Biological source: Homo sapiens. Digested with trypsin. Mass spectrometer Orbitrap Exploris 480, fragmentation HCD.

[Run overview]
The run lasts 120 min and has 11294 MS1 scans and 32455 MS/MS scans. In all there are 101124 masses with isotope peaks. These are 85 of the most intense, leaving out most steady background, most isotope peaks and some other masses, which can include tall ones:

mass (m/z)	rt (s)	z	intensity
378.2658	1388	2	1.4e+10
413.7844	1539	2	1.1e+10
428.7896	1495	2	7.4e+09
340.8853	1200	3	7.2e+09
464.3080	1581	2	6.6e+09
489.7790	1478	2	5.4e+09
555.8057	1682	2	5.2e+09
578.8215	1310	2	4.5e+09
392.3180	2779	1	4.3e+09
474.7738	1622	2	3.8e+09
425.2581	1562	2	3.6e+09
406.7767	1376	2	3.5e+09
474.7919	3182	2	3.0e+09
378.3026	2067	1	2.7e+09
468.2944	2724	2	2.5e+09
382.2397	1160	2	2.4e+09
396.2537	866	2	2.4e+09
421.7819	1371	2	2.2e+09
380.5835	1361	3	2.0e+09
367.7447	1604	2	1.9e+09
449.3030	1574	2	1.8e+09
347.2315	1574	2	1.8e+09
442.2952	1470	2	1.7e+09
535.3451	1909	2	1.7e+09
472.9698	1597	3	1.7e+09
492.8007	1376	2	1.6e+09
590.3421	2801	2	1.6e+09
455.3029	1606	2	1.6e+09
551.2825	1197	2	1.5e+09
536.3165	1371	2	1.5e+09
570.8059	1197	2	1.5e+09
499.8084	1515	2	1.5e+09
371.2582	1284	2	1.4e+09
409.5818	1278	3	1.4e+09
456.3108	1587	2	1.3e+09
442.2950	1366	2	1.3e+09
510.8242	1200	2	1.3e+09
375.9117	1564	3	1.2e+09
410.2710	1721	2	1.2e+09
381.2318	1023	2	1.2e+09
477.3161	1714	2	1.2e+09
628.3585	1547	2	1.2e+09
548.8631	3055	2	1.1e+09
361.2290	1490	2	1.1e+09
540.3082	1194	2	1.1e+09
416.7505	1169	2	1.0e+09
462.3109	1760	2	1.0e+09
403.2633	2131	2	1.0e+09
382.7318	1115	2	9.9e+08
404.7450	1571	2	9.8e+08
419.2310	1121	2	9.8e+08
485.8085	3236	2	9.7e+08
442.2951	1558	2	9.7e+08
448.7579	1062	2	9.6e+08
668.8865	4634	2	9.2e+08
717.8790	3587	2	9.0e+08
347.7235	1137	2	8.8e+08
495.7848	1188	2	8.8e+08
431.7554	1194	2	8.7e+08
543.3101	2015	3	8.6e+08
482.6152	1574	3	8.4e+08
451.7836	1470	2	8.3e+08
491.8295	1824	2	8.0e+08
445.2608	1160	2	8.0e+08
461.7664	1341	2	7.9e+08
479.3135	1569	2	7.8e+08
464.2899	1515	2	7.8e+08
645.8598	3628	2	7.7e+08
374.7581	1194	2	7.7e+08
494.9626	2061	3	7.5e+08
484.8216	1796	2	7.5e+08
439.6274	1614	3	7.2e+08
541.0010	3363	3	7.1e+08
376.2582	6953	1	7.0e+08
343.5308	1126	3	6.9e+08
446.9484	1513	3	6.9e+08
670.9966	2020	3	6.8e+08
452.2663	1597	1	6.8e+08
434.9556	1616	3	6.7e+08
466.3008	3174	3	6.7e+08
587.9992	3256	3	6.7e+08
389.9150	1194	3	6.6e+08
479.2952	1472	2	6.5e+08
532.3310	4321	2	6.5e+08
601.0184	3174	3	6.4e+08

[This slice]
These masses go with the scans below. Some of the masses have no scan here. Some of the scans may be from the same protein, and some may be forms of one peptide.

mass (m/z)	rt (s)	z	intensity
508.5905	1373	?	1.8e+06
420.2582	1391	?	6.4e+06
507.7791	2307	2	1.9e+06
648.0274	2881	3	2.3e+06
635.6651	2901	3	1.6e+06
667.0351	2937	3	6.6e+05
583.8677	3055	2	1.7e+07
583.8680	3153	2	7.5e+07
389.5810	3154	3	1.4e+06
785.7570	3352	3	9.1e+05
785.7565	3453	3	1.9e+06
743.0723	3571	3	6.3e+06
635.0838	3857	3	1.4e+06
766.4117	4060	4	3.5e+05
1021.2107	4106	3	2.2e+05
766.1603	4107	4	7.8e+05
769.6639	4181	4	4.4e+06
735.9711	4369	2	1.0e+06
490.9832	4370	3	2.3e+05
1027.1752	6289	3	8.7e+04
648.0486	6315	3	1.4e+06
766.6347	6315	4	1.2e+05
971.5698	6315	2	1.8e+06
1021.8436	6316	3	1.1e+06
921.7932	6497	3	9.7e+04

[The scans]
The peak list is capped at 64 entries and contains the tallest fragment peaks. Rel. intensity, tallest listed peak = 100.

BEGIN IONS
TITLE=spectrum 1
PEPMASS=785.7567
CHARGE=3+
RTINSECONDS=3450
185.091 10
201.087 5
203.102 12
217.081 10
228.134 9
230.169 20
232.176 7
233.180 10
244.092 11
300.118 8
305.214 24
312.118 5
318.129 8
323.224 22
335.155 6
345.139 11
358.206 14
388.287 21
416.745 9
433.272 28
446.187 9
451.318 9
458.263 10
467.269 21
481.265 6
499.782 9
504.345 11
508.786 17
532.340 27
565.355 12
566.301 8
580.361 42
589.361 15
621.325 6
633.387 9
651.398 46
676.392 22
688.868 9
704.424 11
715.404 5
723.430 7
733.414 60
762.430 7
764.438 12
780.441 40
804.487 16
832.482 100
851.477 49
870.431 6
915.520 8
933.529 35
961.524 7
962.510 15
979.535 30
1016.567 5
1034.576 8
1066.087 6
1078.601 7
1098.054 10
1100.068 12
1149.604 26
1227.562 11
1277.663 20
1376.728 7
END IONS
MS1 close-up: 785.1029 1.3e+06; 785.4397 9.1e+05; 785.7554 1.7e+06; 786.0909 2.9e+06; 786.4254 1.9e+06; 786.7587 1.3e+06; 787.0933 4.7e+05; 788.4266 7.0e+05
Peaks accounted for: 185.091 internal TT-H2O, 201.087 internal AE, 203.102 internal TT, 217.081 internal TD, 228.134 internal QV, 244.092 internal DQ, 300.118 internal TTD-H2O, 305.214 whole tag, 318.129 internal TTD, 345.139 internal TDQ, 433.272 b1, 446.187 internal TTDQ, 481.265 y6-H2O²⁺, 504.345 a2, 532.340 b2, 580.361 y2, 589.361 b3, 633.387 y3-H2O, 651.398 y3, 676.392 b4, 704.424 internal AEAK[TMTpro], 715.404 b5-H2O, 733.414 b5, 762.430 y4-H2O, 780.441 y4, 804.487 a6, 832.482 b6, 851.477 y5, 915.520 b7-H2O, 933.529 b7, 961.524 y6-H2O, 962.510 y6-NH3, 979.535 y6, 1016.567 b8-H2O, 1034.576 b8, 1078.601 y7, 1149.604 b9, 1277.663 b10, 1376.728 b11
Candidate: [TMTpro]-QVGSGVTTDQVQAEAK[TMTpro]E
Certainty: 99%
Source protein: Immunoglobulin heavy constant mu (IGHM, P01871) (or a close relative)

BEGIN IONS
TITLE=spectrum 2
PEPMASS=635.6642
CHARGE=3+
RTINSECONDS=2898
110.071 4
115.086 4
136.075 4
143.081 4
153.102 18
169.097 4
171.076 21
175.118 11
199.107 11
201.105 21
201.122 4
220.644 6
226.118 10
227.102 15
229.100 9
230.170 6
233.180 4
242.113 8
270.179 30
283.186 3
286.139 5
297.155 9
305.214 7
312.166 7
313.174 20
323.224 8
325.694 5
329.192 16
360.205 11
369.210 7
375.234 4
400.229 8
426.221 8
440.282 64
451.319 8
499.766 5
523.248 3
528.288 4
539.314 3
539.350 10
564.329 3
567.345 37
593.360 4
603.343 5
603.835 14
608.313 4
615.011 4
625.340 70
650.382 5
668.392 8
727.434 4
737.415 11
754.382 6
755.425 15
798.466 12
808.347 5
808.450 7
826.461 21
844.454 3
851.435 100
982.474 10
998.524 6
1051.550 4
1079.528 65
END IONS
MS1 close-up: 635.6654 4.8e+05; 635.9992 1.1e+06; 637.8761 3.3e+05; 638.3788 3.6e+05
Peaks accounted for: 136.075 imm Y, 169.097 internal AP, 175.118 y1, 199.107 internal PE-CO, 201.105 internal PM-CO, 201.122 internal VT, 226.118 internal PQ, 227.102 internal PE, 229.100 internal PM, 297.155 internal PQA, 305.214 whole tag, 312.166 y3-NH3, 313.174 y6²⁺, 329.192 y3, 400.229 y4, 426.221 y8²⁺, 440.282 a1, 523.248 internal PEPQA, 528.288 y5, 539.350 a2, 567.345 b2, 608.313 y6-NH3, 625.340 y6, 650.382 b3-H2O, 668.392 b3, 727.434 a4, 737.415 b4-H2O, 754.382 y7, 755.425 b4, 798.466 a5, 808.450 b5-H2O, 826.461 b5, 851.435 y8, 982.474 y9, 1079.528 y10
Candidate: [TMTpro]-YVTSAPMPEPQAPGR
Certainty: 99%
Source protein: Immunoglobulin heavy constant mu (IGHM, P01871) (or a close relative)

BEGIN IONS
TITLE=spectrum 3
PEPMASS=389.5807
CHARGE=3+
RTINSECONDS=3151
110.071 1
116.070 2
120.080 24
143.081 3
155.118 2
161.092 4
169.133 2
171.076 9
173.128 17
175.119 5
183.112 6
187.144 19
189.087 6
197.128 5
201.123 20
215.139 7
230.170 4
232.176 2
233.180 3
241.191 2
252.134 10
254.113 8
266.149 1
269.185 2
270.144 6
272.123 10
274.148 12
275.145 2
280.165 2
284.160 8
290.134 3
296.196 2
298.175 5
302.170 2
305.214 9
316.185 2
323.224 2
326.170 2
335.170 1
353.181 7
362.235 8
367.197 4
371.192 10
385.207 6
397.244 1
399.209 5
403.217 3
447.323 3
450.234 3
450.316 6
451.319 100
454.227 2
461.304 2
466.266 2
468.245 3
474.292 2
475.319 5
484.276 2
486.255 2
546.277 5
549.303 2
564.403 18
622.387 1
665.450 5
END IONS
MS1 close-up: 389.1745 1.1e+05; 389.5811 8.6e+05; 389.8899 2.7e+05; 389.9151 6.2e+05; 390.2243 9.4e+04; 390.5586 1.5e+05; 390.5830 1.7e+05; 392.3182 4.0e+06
Peaks accounted for: 161.092 internal TS-CO, 171.076 internal TS-H2O, 173.128 a2, 183.112 b2-H2O, 187.144 internal TL-CO, 189.087 internal TS, 197.128 internal TL-H2O, 201.123 b2, 215.139 internal TL, 270.144 b3-H2O, 272.123 internal TST-H2O, 284.160 internal STL-H2O, 290.134 internal TST, 298.175 internal TLT-H2O, 302.170 internal STL, 305.214 whole tag, 316.185 internal TLT, 371.192 b4-H2O, 403.217 internal TSTL, 451.319 y1, 484.276 b5-H2O, 564.403 y2, 665.450 y3
Candidate: VTSTLTIK[TMTpro]
Certainty: 98%
Source protein: Immunoglobulin heavy constant mu (IGHM, P01871) (or a close relative)

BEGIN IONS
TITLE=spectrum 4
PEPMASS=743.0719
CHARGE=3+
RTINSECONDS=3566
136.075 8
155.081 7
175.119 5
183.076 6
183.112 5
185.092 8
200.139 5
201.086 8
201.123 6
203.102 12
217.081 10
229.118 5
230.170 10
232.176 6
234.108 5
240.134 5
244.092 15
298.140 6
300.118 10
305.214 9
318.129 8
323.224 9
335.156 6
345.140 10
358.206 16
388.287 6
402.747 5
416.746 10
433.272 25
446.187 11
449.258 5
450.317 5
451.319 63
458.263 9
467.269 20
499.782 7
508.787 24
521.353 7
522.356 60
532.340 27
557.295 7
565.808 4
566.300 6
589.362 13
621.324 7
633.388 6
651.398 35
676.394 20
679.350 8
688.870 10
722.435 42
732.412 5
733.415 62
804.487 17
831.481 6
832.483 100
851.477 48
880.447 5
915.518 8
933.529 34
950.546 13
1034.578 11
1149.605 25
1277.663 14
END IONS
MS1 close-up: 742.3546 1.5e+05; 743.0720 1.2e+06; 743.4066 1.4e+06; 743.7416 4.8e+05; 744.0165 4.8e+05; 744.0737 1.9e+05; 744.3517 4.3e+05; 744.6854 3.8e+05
Against scan 1, this peptide measures about 128.05 Da lighter. Recurring here: scan 1's b3, b4, b5, b6, b7, b8, b9 and b10. Moved by the same mass: scan 1's y6 to 851.477 (y5 here), y7 to 950.546 (y6 here).
Peaks accounted for: 183.112 internal VT-H2O, 185.092 internal TT-H2O, 201.086 internal Q[Deamidated]A, 201.123 internal VT, 203.102 internal TT, 217.081 internal TD, 229.118 internal VQ[Deamidated], 244.092 internal DQ, 300.118 internal TTD-H2O, 305.214 whole tag, 318.129 internal TTD, 345.140 internal TDQ, 433.272 b1, 446.187 internal TTDQ, 451.319 y1, 522.356 y2, 532.340 b2, 589.362 b3, 633.388 y3-H2O, 651.398 y3, 676.394 b4, 722.435 y4, 733.415 b5, 804.487 a6, 832.483 b6, 851.477 y5, 915.518 b7-H2O, 933.529 b7, 950.546 y6, 1034.578 b8, 1149.605 b9, 1277.663 b10
Candidate: [TMTpro]-QVGSGVTTDQVQ[Deamidated]AEAK[TMTpro]
Certainty: 99%
Source protein: Immunoglobulin heavy constant mu (IGHM, P01871) (or a close relative)

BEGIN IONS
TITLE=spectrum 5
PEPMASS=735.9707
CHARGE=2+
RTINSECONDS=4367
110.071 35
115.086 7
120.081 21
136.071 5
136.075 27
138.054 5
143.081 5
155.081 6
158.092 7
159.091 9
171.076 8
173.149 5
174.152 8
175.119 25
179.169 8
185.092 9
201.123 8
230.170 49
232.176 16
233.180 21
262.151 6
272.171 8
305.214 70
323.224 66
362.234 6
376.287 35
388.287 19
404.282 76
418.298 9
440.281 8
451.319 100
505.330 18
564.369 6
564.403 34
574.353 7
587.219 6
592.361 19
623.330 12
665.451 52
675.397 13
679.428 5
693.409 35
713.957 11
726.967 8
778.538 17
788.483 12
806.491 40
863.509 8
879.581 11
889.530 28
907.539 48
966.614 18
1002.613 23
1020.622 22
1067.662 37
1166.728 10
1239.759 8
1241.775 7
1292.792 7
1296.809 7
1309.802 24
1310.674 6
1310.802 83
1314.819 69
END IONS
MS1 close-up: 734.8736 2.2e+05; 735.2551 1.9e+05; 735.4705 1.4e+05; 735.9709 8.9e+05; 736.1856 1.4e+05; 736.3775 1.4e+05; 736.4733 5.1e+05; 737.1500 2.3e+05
Compared with scan 3, the neutral mass is about 304.21 Da heavier. The peaks in common include that scan's y1, y2 and y3. Moved by the same mass: scan 3's b2 to 505.330.
Peaks accounted for: 305.214 whole tag, 376.287 a1, 404.282 b1, 451.319 y1, 505.330 b2, 564.369 a3, 564.403 y2, 574.353 b3-H2O, 592.361 b3, 665.451 y3, 675.397 b4-H2O, 693.409 b4, 726.967 precursor-H2O²⁺, 778.538 y4, 788.483 b5-H2O, 806.491 b5, 879.581 y5, 889.530 b6-H2O, 907.539 b6, 966.614 y6, 1002.613 b7-H2O, 1020.622 b7, 1067.662 y7
Candidate: [TMTpro]-VTSTLTIK[TMTpro]
Certainty: 99%
Source protein: Immunoglobulin heavy constant mu (IGHM, P01871) (or a close relative)

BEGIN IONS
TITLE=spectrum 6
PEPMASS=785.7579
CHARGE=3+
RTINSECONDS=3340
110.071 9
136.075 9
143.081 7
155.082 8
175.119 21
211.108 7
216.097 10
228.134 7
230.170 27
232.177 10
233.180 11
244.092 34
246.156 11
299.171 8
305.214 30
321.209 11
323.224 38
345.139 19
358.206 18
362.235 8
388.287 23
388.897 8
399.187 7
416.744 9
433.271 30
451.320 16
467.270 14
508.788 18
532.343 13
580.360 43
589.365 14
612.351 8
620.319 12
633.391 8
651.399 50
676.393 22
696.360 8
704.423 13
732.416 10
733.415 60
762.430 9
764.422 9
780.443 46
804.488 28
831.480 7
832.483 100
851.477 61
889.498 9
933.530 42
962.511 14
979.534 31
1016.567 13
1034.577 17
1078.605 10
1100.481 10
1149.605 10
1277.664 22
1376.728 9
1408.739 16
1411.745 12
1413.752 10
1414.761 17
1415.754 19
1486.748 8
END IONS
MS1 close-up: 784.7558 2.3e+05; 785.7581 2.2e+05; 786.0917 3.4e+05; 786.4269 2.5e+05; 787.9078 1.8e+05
Same precursor as scan 1, but 2 min earlier. The peaks in common include that scan's b10, b11, y2, y3, y4, y5, y6 and y7.
Peaks accounted for: 216.097 internal DQ-CO, 228.134 internal QV, 244.092 internal DQ, 299.171 internal VQA, 305.214 whole tag, 345.139 internal TDQ, 433.271 b1, 532.343 b2, 580.360 y2, 589.365 b3, 633.391 y3-H2O, 651.399 y3, 676.393 b4, 704.423 internal AEAK[TMTpro], 733.415 b5, 762.430 y4-H2O, 780.443 y4, 804.488 a6, 832.483 b6, 851.477 y5, 933.530 b7, 962.511 y6-NH3, 979.534 y6, 1016.567 b8-H2O, 1034.577 b8, 1078.605 y7, 1149.605 b9, 1277.664 b10, 1376.728 b11
Candidate: [TMTpro]-QVGSGVTTDQVQAEAK[TMTpro]E
Certainty: 99%
Source protein: Immunoglobulin heavy constant mu (IGHM, P01871) (or a close relative)

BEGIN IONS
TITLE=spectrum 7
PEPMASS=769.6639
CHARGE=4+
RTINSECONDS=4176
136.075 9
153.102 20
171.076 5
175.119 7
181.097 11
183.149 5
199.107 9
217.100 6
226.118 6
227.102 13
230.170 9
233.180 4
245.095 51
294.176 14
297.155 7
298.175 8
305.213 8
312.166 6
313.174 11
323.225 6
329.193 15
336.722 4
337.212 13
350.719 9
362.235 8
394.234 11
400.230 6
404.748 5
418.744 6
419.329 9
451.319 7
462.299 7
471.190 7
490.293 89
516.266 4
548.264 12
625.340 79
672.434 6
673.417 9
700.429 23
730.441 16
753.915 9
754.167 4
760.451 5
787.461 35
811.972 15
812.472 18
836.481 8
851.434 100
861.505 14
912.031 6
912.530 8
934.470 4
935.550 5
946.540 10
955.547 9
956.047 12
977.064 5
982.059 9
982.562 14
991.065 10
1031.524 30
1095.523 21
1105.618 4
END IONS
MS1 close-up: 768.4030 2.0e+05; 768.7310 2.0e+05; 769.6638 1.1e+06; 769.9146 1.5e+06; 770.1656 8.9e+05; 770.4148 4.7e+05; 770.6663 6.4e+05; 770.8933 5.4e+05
Compared with scan 2, the neutral mass is about 1170.66 Da heavier. Shared peaks include that scan's y1, y3, y4, y6, y6²⁺ and y8.
Peaks accounted for: 136.075 imm Y, 175.119 y1, 199.107 internal PE-CO, 217.100 internal PM[Oxidation]-CO, 226.118 internal QP, 227.102 internal PE, 245.095 internal PM[Oxidation], 297.155 internal PQA, 298.175 internal PLS, 305.213 whole tag, 312.166 y3-NH3, 313.174 y6²⁺, 329.193 y3, 362.235 b1, 400.230 y4, 462.299 a2, 471.190 internal PM[Oxidation]PE, 490.293 b2, 516.266 y10-CH4SO²⁺, 548.264 y10²⁺, 625.340 y6, 672.434 a4, 673.417 internal PE[Methyl]K[TMTpro], 700.429 b4, 730.441 b8²⁺, 760.451 internal SPE[Methyl]K[TMTpro], 787.461 b5, 811.972 b9²⁺, 812.472 b9²⁺ 13C, 836.481 internal PE[Methyl]K[TMTpro]Y, 851.434 y8, 861.505 b10²⁺, 912.031 b11²⁺, 912.530 b11²⁺ 13C, 934.470 y9-CH4SO, 935.550 internal PE[Methyl]K[TMTpro]YV, 946.540 b12-H2O²⁺, 955.547 b12²⁺, 956.047 b12²⁺ 13C, 982.059 b13-H2O²⁺, 982.562 b13-H2O²⁺ 13C, 991.065 b13²⁺, 1031.524 y10-CH4SO, 1095.523 y10
Candidate: [TMTpro]-GQPLSPE[Methyl]K[TMTpro]YVTSAPM[Oxidation]PEPQAPGR
Certainty: 65%
Could also be: [TMTpro]-GQPLSPE[Methyl]K[TMTpro]YVTSAP[Oxidation]MPEPQAPGR, probability 20%
Source protein: Immunoglobulin heavy constant mu (IGHM, P01871)

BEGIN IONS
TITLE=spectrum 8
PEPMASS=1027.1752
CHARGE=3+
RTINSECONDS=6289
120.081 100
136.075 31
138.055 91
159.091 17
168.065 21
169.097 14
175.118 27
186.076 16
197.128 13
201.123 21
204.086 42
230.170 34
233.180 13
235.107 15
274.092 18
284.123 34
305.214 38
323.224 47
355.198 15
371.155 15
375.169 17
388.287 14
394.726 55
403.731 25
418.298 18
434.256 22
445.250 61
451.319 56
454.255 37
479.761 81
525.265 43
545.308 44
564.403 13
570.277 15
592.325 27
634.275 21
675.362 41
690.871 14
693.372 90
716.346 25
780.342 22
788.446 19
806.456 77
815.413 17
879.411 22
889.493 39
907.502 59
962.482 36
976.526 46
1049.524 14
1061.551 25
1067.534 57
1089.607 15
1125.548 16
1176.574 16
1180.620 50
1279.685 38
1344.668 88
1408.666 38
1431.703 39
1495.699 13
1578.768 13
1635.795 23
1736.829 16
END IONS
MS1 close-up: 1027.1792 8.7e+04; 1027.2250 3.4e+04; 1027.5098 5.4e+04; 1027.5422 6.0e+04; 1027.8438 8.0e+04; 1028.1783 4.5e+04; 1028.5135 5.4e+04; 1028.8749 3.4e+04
Peaks accounted for: 120.081 imm F, 159.091 imm W, 175.118 y1, 284.123 internal PAD, 305.214 whole tag, 371.155 internal SPAD, 375.169 internal ITC[Carbamidomethyl], 434.256 b1, 592.325 b3, 634.275 y4-H2O, 675.362 b4-H2O, 693.372 b4, 716.346 y5-CH4SO, 780.342 y5, 788.446 b5-H2O, 806.456 b5, 815.413 y6-CH4SO, 879.411 y6, 889.493 b6-H2O, 907.502 b6, 962.482 y7-CH4SO, 1049.524 b7-H2O, 1061.551 y8-CH4SO, 1067.534 b7, 1125.548 y8, 1176.574 y9-CH4SO, 1180.620 b8, 1279.685 b9, 1344.668 y11-CH4SO, 1408.666 y11, 1431.703 y12-CH4SO, 1495.699 y12, 1578.768 y13-CH4SO, 1635.795 y14-CH4SO, 1736.829 y15-CH4SO
Candidate: [TMTpro]-ESATITC[Carbamidomethyl]LVTGFSPADVFVQW[Oxidation]M[Oxidation]QR
Certainty: 70%
Source protein: Immunoglobulin heavy constant mu (IGHM, P01871) (or a close relative), if the peptide is right

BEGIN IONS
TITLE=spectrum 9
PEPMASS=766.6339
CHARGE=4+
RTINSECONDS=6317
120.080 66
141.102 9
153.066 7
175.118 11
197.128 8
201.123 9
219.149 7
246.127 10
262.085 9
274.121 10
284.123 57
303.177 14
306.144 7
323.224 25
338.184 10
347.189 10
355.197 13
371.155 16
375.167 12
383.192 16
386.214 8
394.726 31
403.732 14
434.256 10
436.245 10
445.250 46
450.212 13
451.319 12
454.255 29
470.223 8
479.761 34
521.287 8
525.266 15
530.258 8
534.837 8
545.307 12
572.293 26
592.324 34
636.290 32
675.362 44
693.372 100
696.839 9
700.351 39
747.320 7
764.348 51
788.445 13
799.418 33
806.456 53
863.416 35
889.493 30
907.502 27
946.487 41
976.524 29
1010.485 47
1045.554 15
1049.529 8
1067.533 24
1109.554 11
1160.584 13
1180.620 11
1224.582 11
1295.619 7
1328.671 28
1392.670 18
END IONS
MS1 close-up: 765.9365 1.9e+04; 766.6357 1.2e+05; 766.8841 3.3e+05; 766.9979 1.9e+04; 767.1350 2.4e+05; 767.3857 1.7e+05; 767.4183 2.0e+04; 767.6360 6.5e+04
Peaks accounted for: 120.080 imm F, 175.118 y1, 201.123 internal VT, 246.127 internal C[Carbamidomethyl]L-CO, 262.085 internal TC[Carbamidomethyl], 274.121 internal C[Carbamidomethyl]L, 284.123 internal PAD, 303.177 y2, 306.144 internal TGF, 371.155 internal SPAD, 375.167 internal ITC[Carbamidomethyl], 383.192 internal PADV, 386.214 y3-CH4SO, 434.256 b1, 450.212 y3, 521.287 b2, 530.258 internal PADVF, 572.293 y4-CH4SO, 592.324 b3, 636.290 y4, 675.362 b4-H2O, 693.372 b4, 696.839 y11²⁺, 700.351 y5-CH4SO, 747.320 y5-NH3, 764.348 y5, 788.445 b5-H2O, 799.418 y6-CH4SO, 806.456 b5, 863.416 y6, 889.493 b6-H2O, 907.502 b6, 946.487 y7-CH4SO, 1010.485 y7, 1045.554 y8-CH4SO, 1049.529 b7-H2O, 1067.533 b7, 1109.554 y8, 1160.584 y9-CH4SO, 1180.620 b8, 1224.582 y9, 1295.619 y10, 1328.671 y11-CH4SO, 1392.670 y11
Candidate: [TMTpro]-ESATITC[Carbamidomethyl]LVTGFSPADVFVQWM[Oxidation]QR
Certainty: 99%
Source protein: Immunoglobulin heavy constant mu (IGHM, P01871) (or a close relative)

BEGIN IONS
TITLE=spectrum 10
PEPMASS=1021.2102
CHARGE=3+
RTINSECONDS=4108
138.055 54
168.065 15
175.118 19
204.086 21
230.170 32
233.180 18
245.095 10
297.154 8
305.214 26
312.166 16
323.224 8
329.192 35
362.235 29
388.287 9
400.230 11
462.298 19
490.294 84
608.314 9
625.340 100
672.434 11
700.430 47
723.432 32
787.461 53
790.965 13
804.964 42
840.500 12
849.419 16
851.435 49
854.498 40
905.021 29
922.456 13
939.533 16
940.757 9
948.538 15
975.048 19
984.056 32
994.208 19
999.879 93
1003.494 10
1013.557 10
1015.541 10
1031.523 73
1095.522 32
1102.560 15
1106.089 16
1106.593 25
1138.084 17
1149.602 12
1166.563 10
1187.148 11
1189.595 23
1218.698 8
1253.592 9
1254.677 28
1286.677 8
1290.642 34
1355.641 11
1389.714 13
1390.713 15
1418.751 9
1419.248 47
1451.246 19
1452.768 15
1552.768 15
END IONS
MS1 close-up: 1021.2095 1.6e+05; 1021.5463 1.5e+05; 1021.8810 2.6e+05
Compared with scan 2, this peptide measures about 1156.64 Da heavier. The peaks in common include that scan's y1, y3, y4, y6 and y8.
Peaks accounted for: 175.118 y1, 245.095 internal PM[Oxidation], 297.154 internal PQA, 305.214 whole tag, 312.166 y3-NH3, 329.192 y3, 362.235 b1, 400.230 y4, 462.298 a2, 490.294 b2, 608.314 y6-NH3, 625.340 y6, 672.434 a4, 700.430 b4, 723.432 b8²⁺, 787.461 b5, 804.964 b9²⁺, 851.435 y8, 854.498 b10²⁺, 905.021 b11²⁺, 939.533 b12-H2O²⁺, 948.538 b12²⁺, 975.048 b13-H2O²⁺, 984.056 b13²⁺, 999.879 precursor-CH4SO³⁺, 1013.557 b7, 1015.541 precursor-NH3³⁺, 1031.523 y10-CH4SO, 1095.522 y10, 1102.560 y11-CH4SO, 1106.089 y18-CH4SO²⁺, 1106.593 y18-CH4SO²⁺ 13C, 1138.084 y18²⁺, 1166.563 y11, 1189.595 y12-CH4SO, 1253.592 y12, 1254.677 y21-CH4SO²⁺, 1286.677 y21²⁺, 1290.642 y13-CH4SO, 1389.714 y14-CH4SO, 1390.713 y14-CH4SO 13C, 1552.768 y15-CH4SO
Candidate: [TMTpro]-GQPLSPEK[TMTpro]YVTSAPM[Oxidation]PEPQAPGR
Certainty: 99%
Source protein: Immunoglobulin heavy constant mu (IGHM, P01871)

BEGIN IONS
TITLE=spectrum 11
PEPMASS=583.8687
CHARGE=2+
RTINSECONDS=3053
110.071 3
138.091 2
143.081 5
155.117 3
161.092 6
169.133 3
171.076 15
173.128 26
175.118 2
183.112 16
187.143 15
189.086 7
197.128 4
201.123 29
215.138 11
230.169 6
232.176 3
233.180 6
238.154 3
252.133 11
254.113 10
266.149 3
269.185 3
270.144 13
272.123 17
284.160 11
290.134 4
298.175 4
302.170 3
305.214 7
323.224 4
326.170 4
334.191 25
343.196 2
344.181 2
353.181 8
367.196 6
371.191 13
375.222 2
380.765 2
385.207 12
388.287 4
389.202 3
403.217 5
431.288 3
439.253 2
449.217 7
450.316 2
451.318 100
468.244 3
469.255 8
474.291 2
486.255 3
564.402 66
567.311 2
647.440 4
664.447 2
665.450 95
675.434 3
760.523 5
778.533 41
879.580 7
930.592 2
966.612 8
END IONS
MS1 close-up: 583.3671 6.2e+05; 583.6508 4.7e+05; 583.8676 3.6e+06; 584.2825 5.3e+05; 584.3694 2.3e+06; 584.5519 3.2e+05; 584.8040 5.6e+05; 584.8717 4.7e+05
Same neutral mass as scan 3, in a different charge state, but 2 min earlier. The peaks in common include that scan's b2, y1, y2 and y3.
Peaks accounted for: 161.092 internal TS-CO, 171.076 internal TS-H2O, 173.128 a2, 183.112 b2-H2O, 187.143 internal TL-CO, 189.086 internal TS, 197.128 internal TL-H2O, 201.123 b2, 215.138 internal TL, 270.144 b3-H2O, 272.123 internal TST-H2O, 284.160 internal STL-H2O, 290.134 internal TST, 302.170 internal STL, 305.214 whole tag, 371.191 b4-H2O, 380.765 y4-H2O²⁺, 389.202 b4, 403.217 internal TSTL, 431.288 y5-H2O²⁺, 451.318 y1, 564.402 y2, 647.440 y3-H2O, 665.450 y3, 760.523 y4-H2O, 778.533 y4, 879.580 y5, 966.612 y6
Candidate: VTSTLTIK[TMTpro]
Certainty: 99%
Source protein: Immunoglobulin heavy constant mu (IGHM, P01871) (or a close relative)

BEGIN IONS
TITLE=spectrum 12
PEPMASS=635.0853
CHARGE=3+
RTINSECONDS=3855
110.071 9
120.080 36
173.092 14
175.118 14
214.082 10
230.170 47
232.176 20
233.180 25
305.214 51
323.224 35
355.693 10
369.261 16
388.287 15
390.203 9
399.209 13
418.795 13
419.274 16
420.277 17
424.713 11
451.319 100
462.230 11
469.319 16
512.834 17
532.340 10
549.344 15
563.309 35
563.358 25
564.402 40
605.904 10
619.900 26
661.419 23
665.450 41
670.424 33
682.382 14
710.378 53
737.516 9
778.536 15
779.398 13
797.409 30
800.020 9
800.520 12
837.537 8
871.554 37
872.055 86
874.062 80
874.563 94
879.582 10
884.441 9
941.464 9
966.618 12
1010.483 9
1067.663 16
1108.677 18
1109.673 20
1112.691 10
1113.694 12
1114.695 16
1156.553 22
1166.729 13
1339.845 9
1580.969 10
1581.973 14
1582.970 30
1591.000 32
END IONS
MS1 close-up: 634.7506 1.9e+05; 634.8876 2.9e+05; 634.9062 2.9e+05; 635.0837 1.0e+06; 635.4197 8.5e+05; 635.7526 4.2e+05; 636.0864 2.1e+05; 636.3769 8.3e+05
Relative to scan 5, the neutral mass is about 432.31 Da heavier. The peaks in common include that scan's y1, y2, y3, y4, y5, y6 and y7. Shifted by that mass: scan 5's b6 to 1339.845 (b7 here).
Peaks accounted for: 305.214 whole tag, 369.261 b1²⁺, 418.795 b2²⁺, 451.319 y1, 469.319 b3²⁺, 512.834 b4²⁺, 563.358 b5²⁺, 564.402 y2, 619.900 b6²⁺, 661.419 b7-H2O²⁺, 665.450 y3, 670.424 b7²⁺, 737.516 b1, 778.536 y4, 879.582 y5, 966.618 y6, 1067.663 y7, 1108.677 b5-NH3, 1109.673 b5-NH3 13C, 1166.729 y8, 1339.845 b7
Candidate: [TMTpro]-K[TMTpro]VTSTLTIK[TMTpro]
Certainty: 99%
Source protein: Immunoglobulin heavy constant mu (IGHM, P01871) (or a close relative)

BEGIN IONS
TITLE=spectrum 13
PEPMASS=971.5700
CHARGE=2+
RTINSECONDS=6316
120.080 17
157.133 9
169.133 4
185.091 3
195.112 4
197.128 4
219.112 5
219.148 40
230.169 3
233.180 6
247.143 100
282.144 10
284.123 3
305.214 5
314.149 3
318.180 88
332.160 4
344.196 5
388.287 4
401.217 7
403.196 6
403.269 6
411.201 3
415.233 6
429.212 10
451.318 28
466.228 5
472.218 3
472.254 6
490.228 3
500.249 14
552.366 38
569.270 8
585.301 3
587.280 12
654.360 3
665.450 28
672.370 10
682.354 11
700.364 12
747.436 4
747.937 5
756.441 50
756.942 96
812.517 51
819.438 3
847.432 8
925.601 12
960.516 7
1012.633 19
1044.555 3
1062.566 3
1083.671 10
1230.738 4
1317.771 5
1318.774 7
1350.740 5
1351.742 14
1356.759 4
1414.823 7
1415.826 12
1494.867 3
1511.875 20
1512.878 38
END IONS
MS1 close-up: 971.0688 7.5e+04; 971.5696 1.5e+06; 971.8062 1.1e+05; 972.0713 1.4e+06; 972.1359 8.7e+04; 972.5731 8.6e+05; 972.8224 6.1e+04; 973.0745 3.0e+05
Peaks accounted for: 120.080 imm F, 185.091 internal PS, 195.112 internal PP, 219.112 internal FA, 219.148 a2, 247.143 b2, 282.144 internal PPS, 305.214 whole tag, 314.149 internal PSF-H2O, 318.180 b3, 332.160 internal PSF, 403.196 internal PSFA, 429.212 internal PPSF, 451.318 y1, 490.228 internal PSFAS, 500.249 internal PPSFA, 552.366 y2, 587.280 internal PPSFAS, 665.450 y3, 747.436 y11-H2O²⁺, 747.937 y11-H2O²⁺ 13C, 756.441 y11²⁺, 812.517 y4, 925.601 y5, 1012.633 y6, 1083.671 y7, 1230.738 y8, 1317.771 y9, 1318.774 y9 13C, 1414.823 y10, 1511.875 y11
Candidate: VFAIPPSFASIFLTK[TMTpro]
Certainty: 99%
Source protein: Immunoglobulin heavy constant mu (IGHM, P01871) (or a close relative)

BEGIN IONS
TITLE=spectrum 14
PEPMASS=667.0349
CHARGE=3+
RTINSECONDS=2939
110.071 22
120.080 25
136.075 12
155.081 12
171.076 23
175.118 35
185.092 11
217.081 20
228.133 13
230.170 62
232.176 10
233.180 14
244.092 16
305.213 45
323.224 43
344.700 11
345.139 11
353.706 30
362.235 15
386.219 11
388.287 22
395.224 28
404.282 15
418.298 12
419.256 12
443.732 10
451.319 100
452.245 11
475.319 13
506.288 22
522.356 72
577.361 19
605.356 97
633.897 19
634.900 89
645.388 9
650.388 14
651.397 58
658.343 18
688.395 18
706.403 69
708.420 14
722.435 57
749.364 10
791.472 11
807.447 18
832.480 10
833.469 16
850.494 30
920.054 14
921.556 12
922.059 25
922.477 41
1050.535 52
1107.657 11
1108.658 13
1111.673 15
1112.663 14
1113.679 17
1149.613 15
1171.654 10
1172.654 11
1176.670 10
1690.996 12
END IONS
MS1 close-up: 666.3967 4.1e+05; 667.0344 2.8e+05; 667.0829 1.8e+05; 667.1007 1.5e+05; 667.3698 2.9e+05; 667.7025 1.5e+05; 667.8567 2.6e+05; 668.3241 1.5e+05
Compared with scan 4, the neutral mass is about 228.11 Da lighter. Recurring here: scan 4's y1, y2, y3 and y4.
Peaks accounted for: 217.081 internal TD, 228.133 internal QV, 244.092 internal DQ, 305.213 whole tag, 345.139 internal TDQ, 362.235 b1, 451.319 y1, 506.288 b3, 522.356 y2, 577.361 a4, 605.356 b4, 651.397 y3, 688.395 b5-H2O, 706.403 b5, 722.435 y4, 807.447 b6, 832.480 y5-H2O, 833.469 y5-NH3, 850.494 y5, 922.477 b7, 1050.535 b8, 1149.613 b9
Candidate: [TMTpro]-GSGVTTDQVQAEAK[TMTpro]
Certainty: 99%
Source protein: Immunoglobulin heavy constant mu (IGHM, P01871) (or a close relative)

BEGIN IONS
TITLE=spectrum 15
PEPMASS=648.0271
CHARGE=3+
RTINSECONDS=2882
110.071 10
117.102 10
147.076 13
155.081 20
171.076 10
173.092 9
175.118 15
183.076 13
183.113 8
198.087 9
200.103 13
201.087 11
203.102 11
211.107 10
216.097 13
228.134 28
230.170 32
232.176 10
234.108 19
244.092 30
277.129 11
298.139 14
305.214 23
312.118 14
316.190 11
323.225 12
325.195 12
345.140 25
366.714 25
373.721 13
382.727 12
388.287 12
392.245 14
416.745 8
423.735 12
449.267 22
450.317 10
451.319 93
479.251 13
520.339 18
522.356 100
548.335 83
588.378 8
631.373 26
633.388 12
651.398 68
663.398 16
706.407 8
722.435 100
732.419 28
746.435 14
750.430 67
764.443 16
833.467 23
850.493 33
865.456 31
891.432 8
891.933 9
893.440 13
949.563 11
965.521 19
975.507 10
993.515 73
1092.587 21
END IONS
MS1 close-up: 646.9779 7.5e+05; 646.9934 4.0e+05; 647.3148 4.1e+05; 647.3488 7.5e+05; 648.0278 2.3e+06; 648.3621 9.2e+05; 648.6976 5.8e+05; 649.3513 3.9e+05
Compared with scan 14, the neutral mass is about 57.02 Da lighter. Recurring here: that scan's y1, y2, y3, y4 and y5. Moved by the same mass: scan 14's b3 to 449.267 (b2 here), b4 to 548.335 (b3 here), b6 to 750.430 (b5 here), b7 to 865.456 (b6 here), b8 to 993.515 (b7 here).
Peaks accounted for: 173.092 internal AE-CO, 183.076 internal AE-H2O, 200.103 internal QA, 201.087 internal AE, 203.102 internal TT, 216.097 internal DQ-CO, 228.134 internal QV, 244.092 internal DQ, 305.214 whole tag, 345.140 internal TDQ, 392.245 b1, 416.745 y5-H2O²⁺, 449.267 b2, 451.319 y1, 520.339 a3, 522.356 y2, 548.335 b3, 631.373 b4-H2O, 633.388 y3-H2O, 651.398 y3, 722.435 y4, 732.419 b5-H2O, 750.430 b5, 833.467 y5-NH3, 850.493 y5, 865.456 b6, 949.563 y6, 965.521 a7, 975.507 b7-H2O, 993.515 b7, 1092.587 b8
Candidate: [TMTpro]-SGVTTDQVQAEAK[TMTpro]
Certainty: 99%
Source protein: Immunoglobulin heavy constant mu (IGHM, P01871) (or a close relative)

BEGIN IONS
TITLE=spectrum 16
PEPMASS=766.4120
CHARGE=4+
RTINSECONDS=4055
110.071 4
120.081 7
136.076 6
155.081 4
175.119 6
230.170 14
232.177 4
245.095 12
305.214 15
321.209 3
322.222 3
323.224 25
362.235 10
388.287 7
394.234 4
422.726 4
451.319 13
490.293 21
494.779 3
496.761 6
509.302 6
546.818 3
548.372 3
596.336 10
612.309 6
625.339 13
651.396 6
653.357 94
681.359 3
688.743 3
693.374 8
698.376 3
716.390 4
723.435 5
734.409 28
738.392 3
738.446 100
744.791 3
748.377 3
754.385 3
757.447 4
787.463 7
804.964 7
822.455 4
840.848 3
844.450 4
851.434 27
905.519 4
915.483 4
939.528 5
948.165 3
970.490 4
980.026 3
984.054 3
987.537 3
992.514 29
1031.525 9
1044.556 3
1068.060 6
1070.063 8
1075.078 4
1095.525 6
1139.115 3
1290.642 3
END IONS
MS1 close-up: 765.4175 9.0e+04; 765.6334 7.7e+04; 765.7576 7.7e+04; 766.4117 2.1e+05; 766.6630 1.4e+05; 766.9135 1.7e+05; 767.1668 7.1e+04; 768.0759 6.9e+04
Peaks accounted for: 136.076 imm Y, 175.119 y1, 305.214 whole tag, 362.235 b1, 490.293 b2, 625.339 y6, 723.435 b8²⁺, 754.385 y7, 787.463 b5, 804.964 b9²⁺, 851.434 y8, 939.528 b12-H2O²⁺, 984.054 b13²⁺, 1031.525 y10-CH4SO, 1095.525 y10, 1290.642 y13-CH4SO
Candidate: [TMTpro]-GQPLSPEK[TMTpro]YVTSAPM[Oxidation]PEPQAPGR picked at isotope +1
Certainty: 75%
Could also be: [TMTpro]-GQPLSPEK[TMTpro]YVTSAP[Oxidation]MPEPQAPGR picked at isotope +1, probability 15%
Source protein: Immunoglobulin heavy constant mu (IGHM, P01871)

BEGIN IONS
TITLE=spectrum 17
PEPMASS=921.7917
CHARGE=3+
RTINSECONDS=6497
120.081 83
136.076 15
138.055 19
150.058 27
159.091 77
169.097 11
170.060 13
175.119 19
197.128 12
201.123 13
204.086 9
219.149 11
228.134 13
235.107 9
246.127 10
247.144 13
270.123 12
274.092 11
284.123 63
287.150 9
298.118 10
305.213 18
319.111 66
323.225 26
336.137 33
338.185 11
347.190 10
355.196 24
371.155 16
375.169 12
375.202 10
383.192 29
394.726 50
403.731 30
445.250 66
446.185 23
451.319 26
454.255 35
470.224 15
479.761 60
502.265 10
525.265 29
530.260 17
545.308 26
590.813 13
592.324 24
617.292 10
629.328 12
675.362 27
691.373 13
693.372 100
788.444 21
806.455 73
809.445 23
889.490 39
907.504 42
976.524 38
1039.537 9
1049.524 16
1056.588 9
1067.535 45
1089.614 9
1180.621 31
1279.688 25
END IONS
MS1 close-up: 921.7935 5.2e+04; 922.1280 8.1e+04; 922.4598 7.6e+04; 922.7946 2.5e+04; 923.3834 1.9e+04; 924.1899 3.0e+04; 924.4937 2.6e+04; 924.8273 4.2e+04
Against scan 9, the neutral mass is about 300.15 Da lighter. Shared peaks include scan 9's b3, b4, b5, b6, b7 and b8. Shifted by that mass: that scan's y3 to 150.058 (y1 here), y4 to 336.137 (y2 here).
Peaks accounted for: 120.081 imm F, 150.058 y1, 159.091 imm W, 284.123 internal PAD, 305.213 whole tag, 336.137 y2, 371.155 internal SPAD, 375.169 internal ITC[Carbamidomethyl], 375.202 internal FVQ, 383.192 internal PADV, 446.185 y3-H2O, 530.260 internal PADVF, 592.324 b3, 629.328 internal PADVFV, 675.362 b4-H2O, 693.372 b4, 788.444 b5-H2O, 806.455 b5, 889.490 b6-H2O, 907.504 b6, 1039.537 a7, 1049.524 b7-H2O, 1067.535 b7, 1180.621 b8, 1279.688 b9
Candidate: [TMTpro]-ESATITC[Carbamidomethyl]LVTGFSPADVFVQWM
Certainty: 90%
Source protein: Immunoglobulin heavy constant mu (IGHM, P01871) (or a close relative)

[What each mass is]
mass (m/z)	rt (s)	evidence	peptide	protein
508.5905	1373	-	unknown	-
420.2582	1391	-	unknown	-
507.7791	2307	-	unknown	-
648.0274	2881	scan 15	[TMTpro]-SGVTTDQVQAEAK[TMTpro]	IGHM (or a close relative)
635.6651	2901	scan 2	[TMTpro]-YVTSAPMPEPQAPGR	IGHM (or a close relative)
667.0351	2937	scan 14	[TMTpro]-GSGVTTDQVQAEAK[TMTpro]	IGHM (or a close relative)
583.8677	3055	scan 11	VTSTLTIK[TMTpro]	IGHM (or a close relative)
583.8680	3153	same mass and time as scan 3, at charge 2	VTSTLTIK[TMTpro]	IGHM (or a close relative)
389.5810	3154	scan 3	VTSTLTIK[TMTpro]	IGHM (or a close relative)
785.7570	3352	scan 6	[TMTpro]-QVGSGVTTDQVQAEAK[TMTpro]E	IGHM (or a close relative)
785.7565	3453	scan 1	[TMTpro]-QVGSGVTTDQVQAEAK[TMTpro]E	IGHM (or a close relative)
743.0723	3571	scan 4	[TMTpro]-QVGSGVTTDQVQ[Deamidated]AEAK[TMTpro]	IGHM (or a close relative)
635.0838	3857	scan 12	[TMTpro]-K[TMTpro]VTSTLTIK[TMTpro]	IGHM (or a close relative)
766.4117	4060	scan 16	[TMTpro]-GQPLSPEK[TMTpro]YVTSAPM[Oxidation]PEPQAPGR picked at isotope +1 (site uncertain)	IGHM
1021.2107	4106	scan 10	[TMTpro]-GQPLSPEK[TMTpro]YVTSAPM[Oxidation]PEPQAPGR	IGHM
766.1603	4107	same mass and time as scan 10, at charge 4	[TMTpro]-GQPLSPEK[TMTpro]YVTSAPM[Oxidation]PEPQAPGR	IGHM
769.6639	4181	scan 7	[TMTpro]-GQPLSPE[Methyl]K[TMTpro]YVTSAPM[Oxidation]PEPQAPGR (site uncertain)	IGHM
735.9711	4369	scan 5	[TMTpro]-VTSTLTIK[TMTpro]	IGHM (or a close relative)
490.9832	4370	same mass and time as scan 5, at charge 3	[TMTpro]-VTSTLTIK[TMTpro]	IGHM (or a close relative)
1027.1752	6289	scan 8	[TMTpro]-ESATITC[Carbamidomethyl]LVTGFSPADVFVQW[Oxidation]M[Oxidation]QR (uncertain)	IGHM (or a close relative), if the peptide is right
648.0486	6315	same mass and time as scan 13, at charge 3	VFAIPPSFASIFLTK[TMTpro]	IGHM (or a close relative)
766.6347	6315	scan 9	[TMTpro]-ESATITC[Carbamidomethyl]LVTGFSPADVFVQWM[Oxidation]QR	IGHM (or a close relative)
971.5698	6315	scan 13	VFAIPPSFASIFLTK[TMTpro]	IGHM (or a close relative)
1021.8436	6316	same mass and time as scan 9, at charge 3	[TMTpro]-ESATITC[Carbamidomethyl]LVTGFSPADVFVQWM[Oxidation]QR	IGHM (or a close relative)
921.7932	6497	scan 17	[TMTpro]-ESATITC[Carbamidomethyl]LVTGFSPADVFVQWM	IGHM (or a close relative)

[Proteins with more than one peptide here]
- Scans 1, 2, 3, 4, 5, 6, 7, 9, 10, 11, 12, 13, 14, 15, 16 and 17: 11 peptides of Immunoglobulin heavy constant mu (IGHM, P01871). These scans cover residues 154-170, 177-185, 224-238 and 345-391 of its 474 residues. 10 of the peptides could also come from a close relative. Scan 8 may belong here too.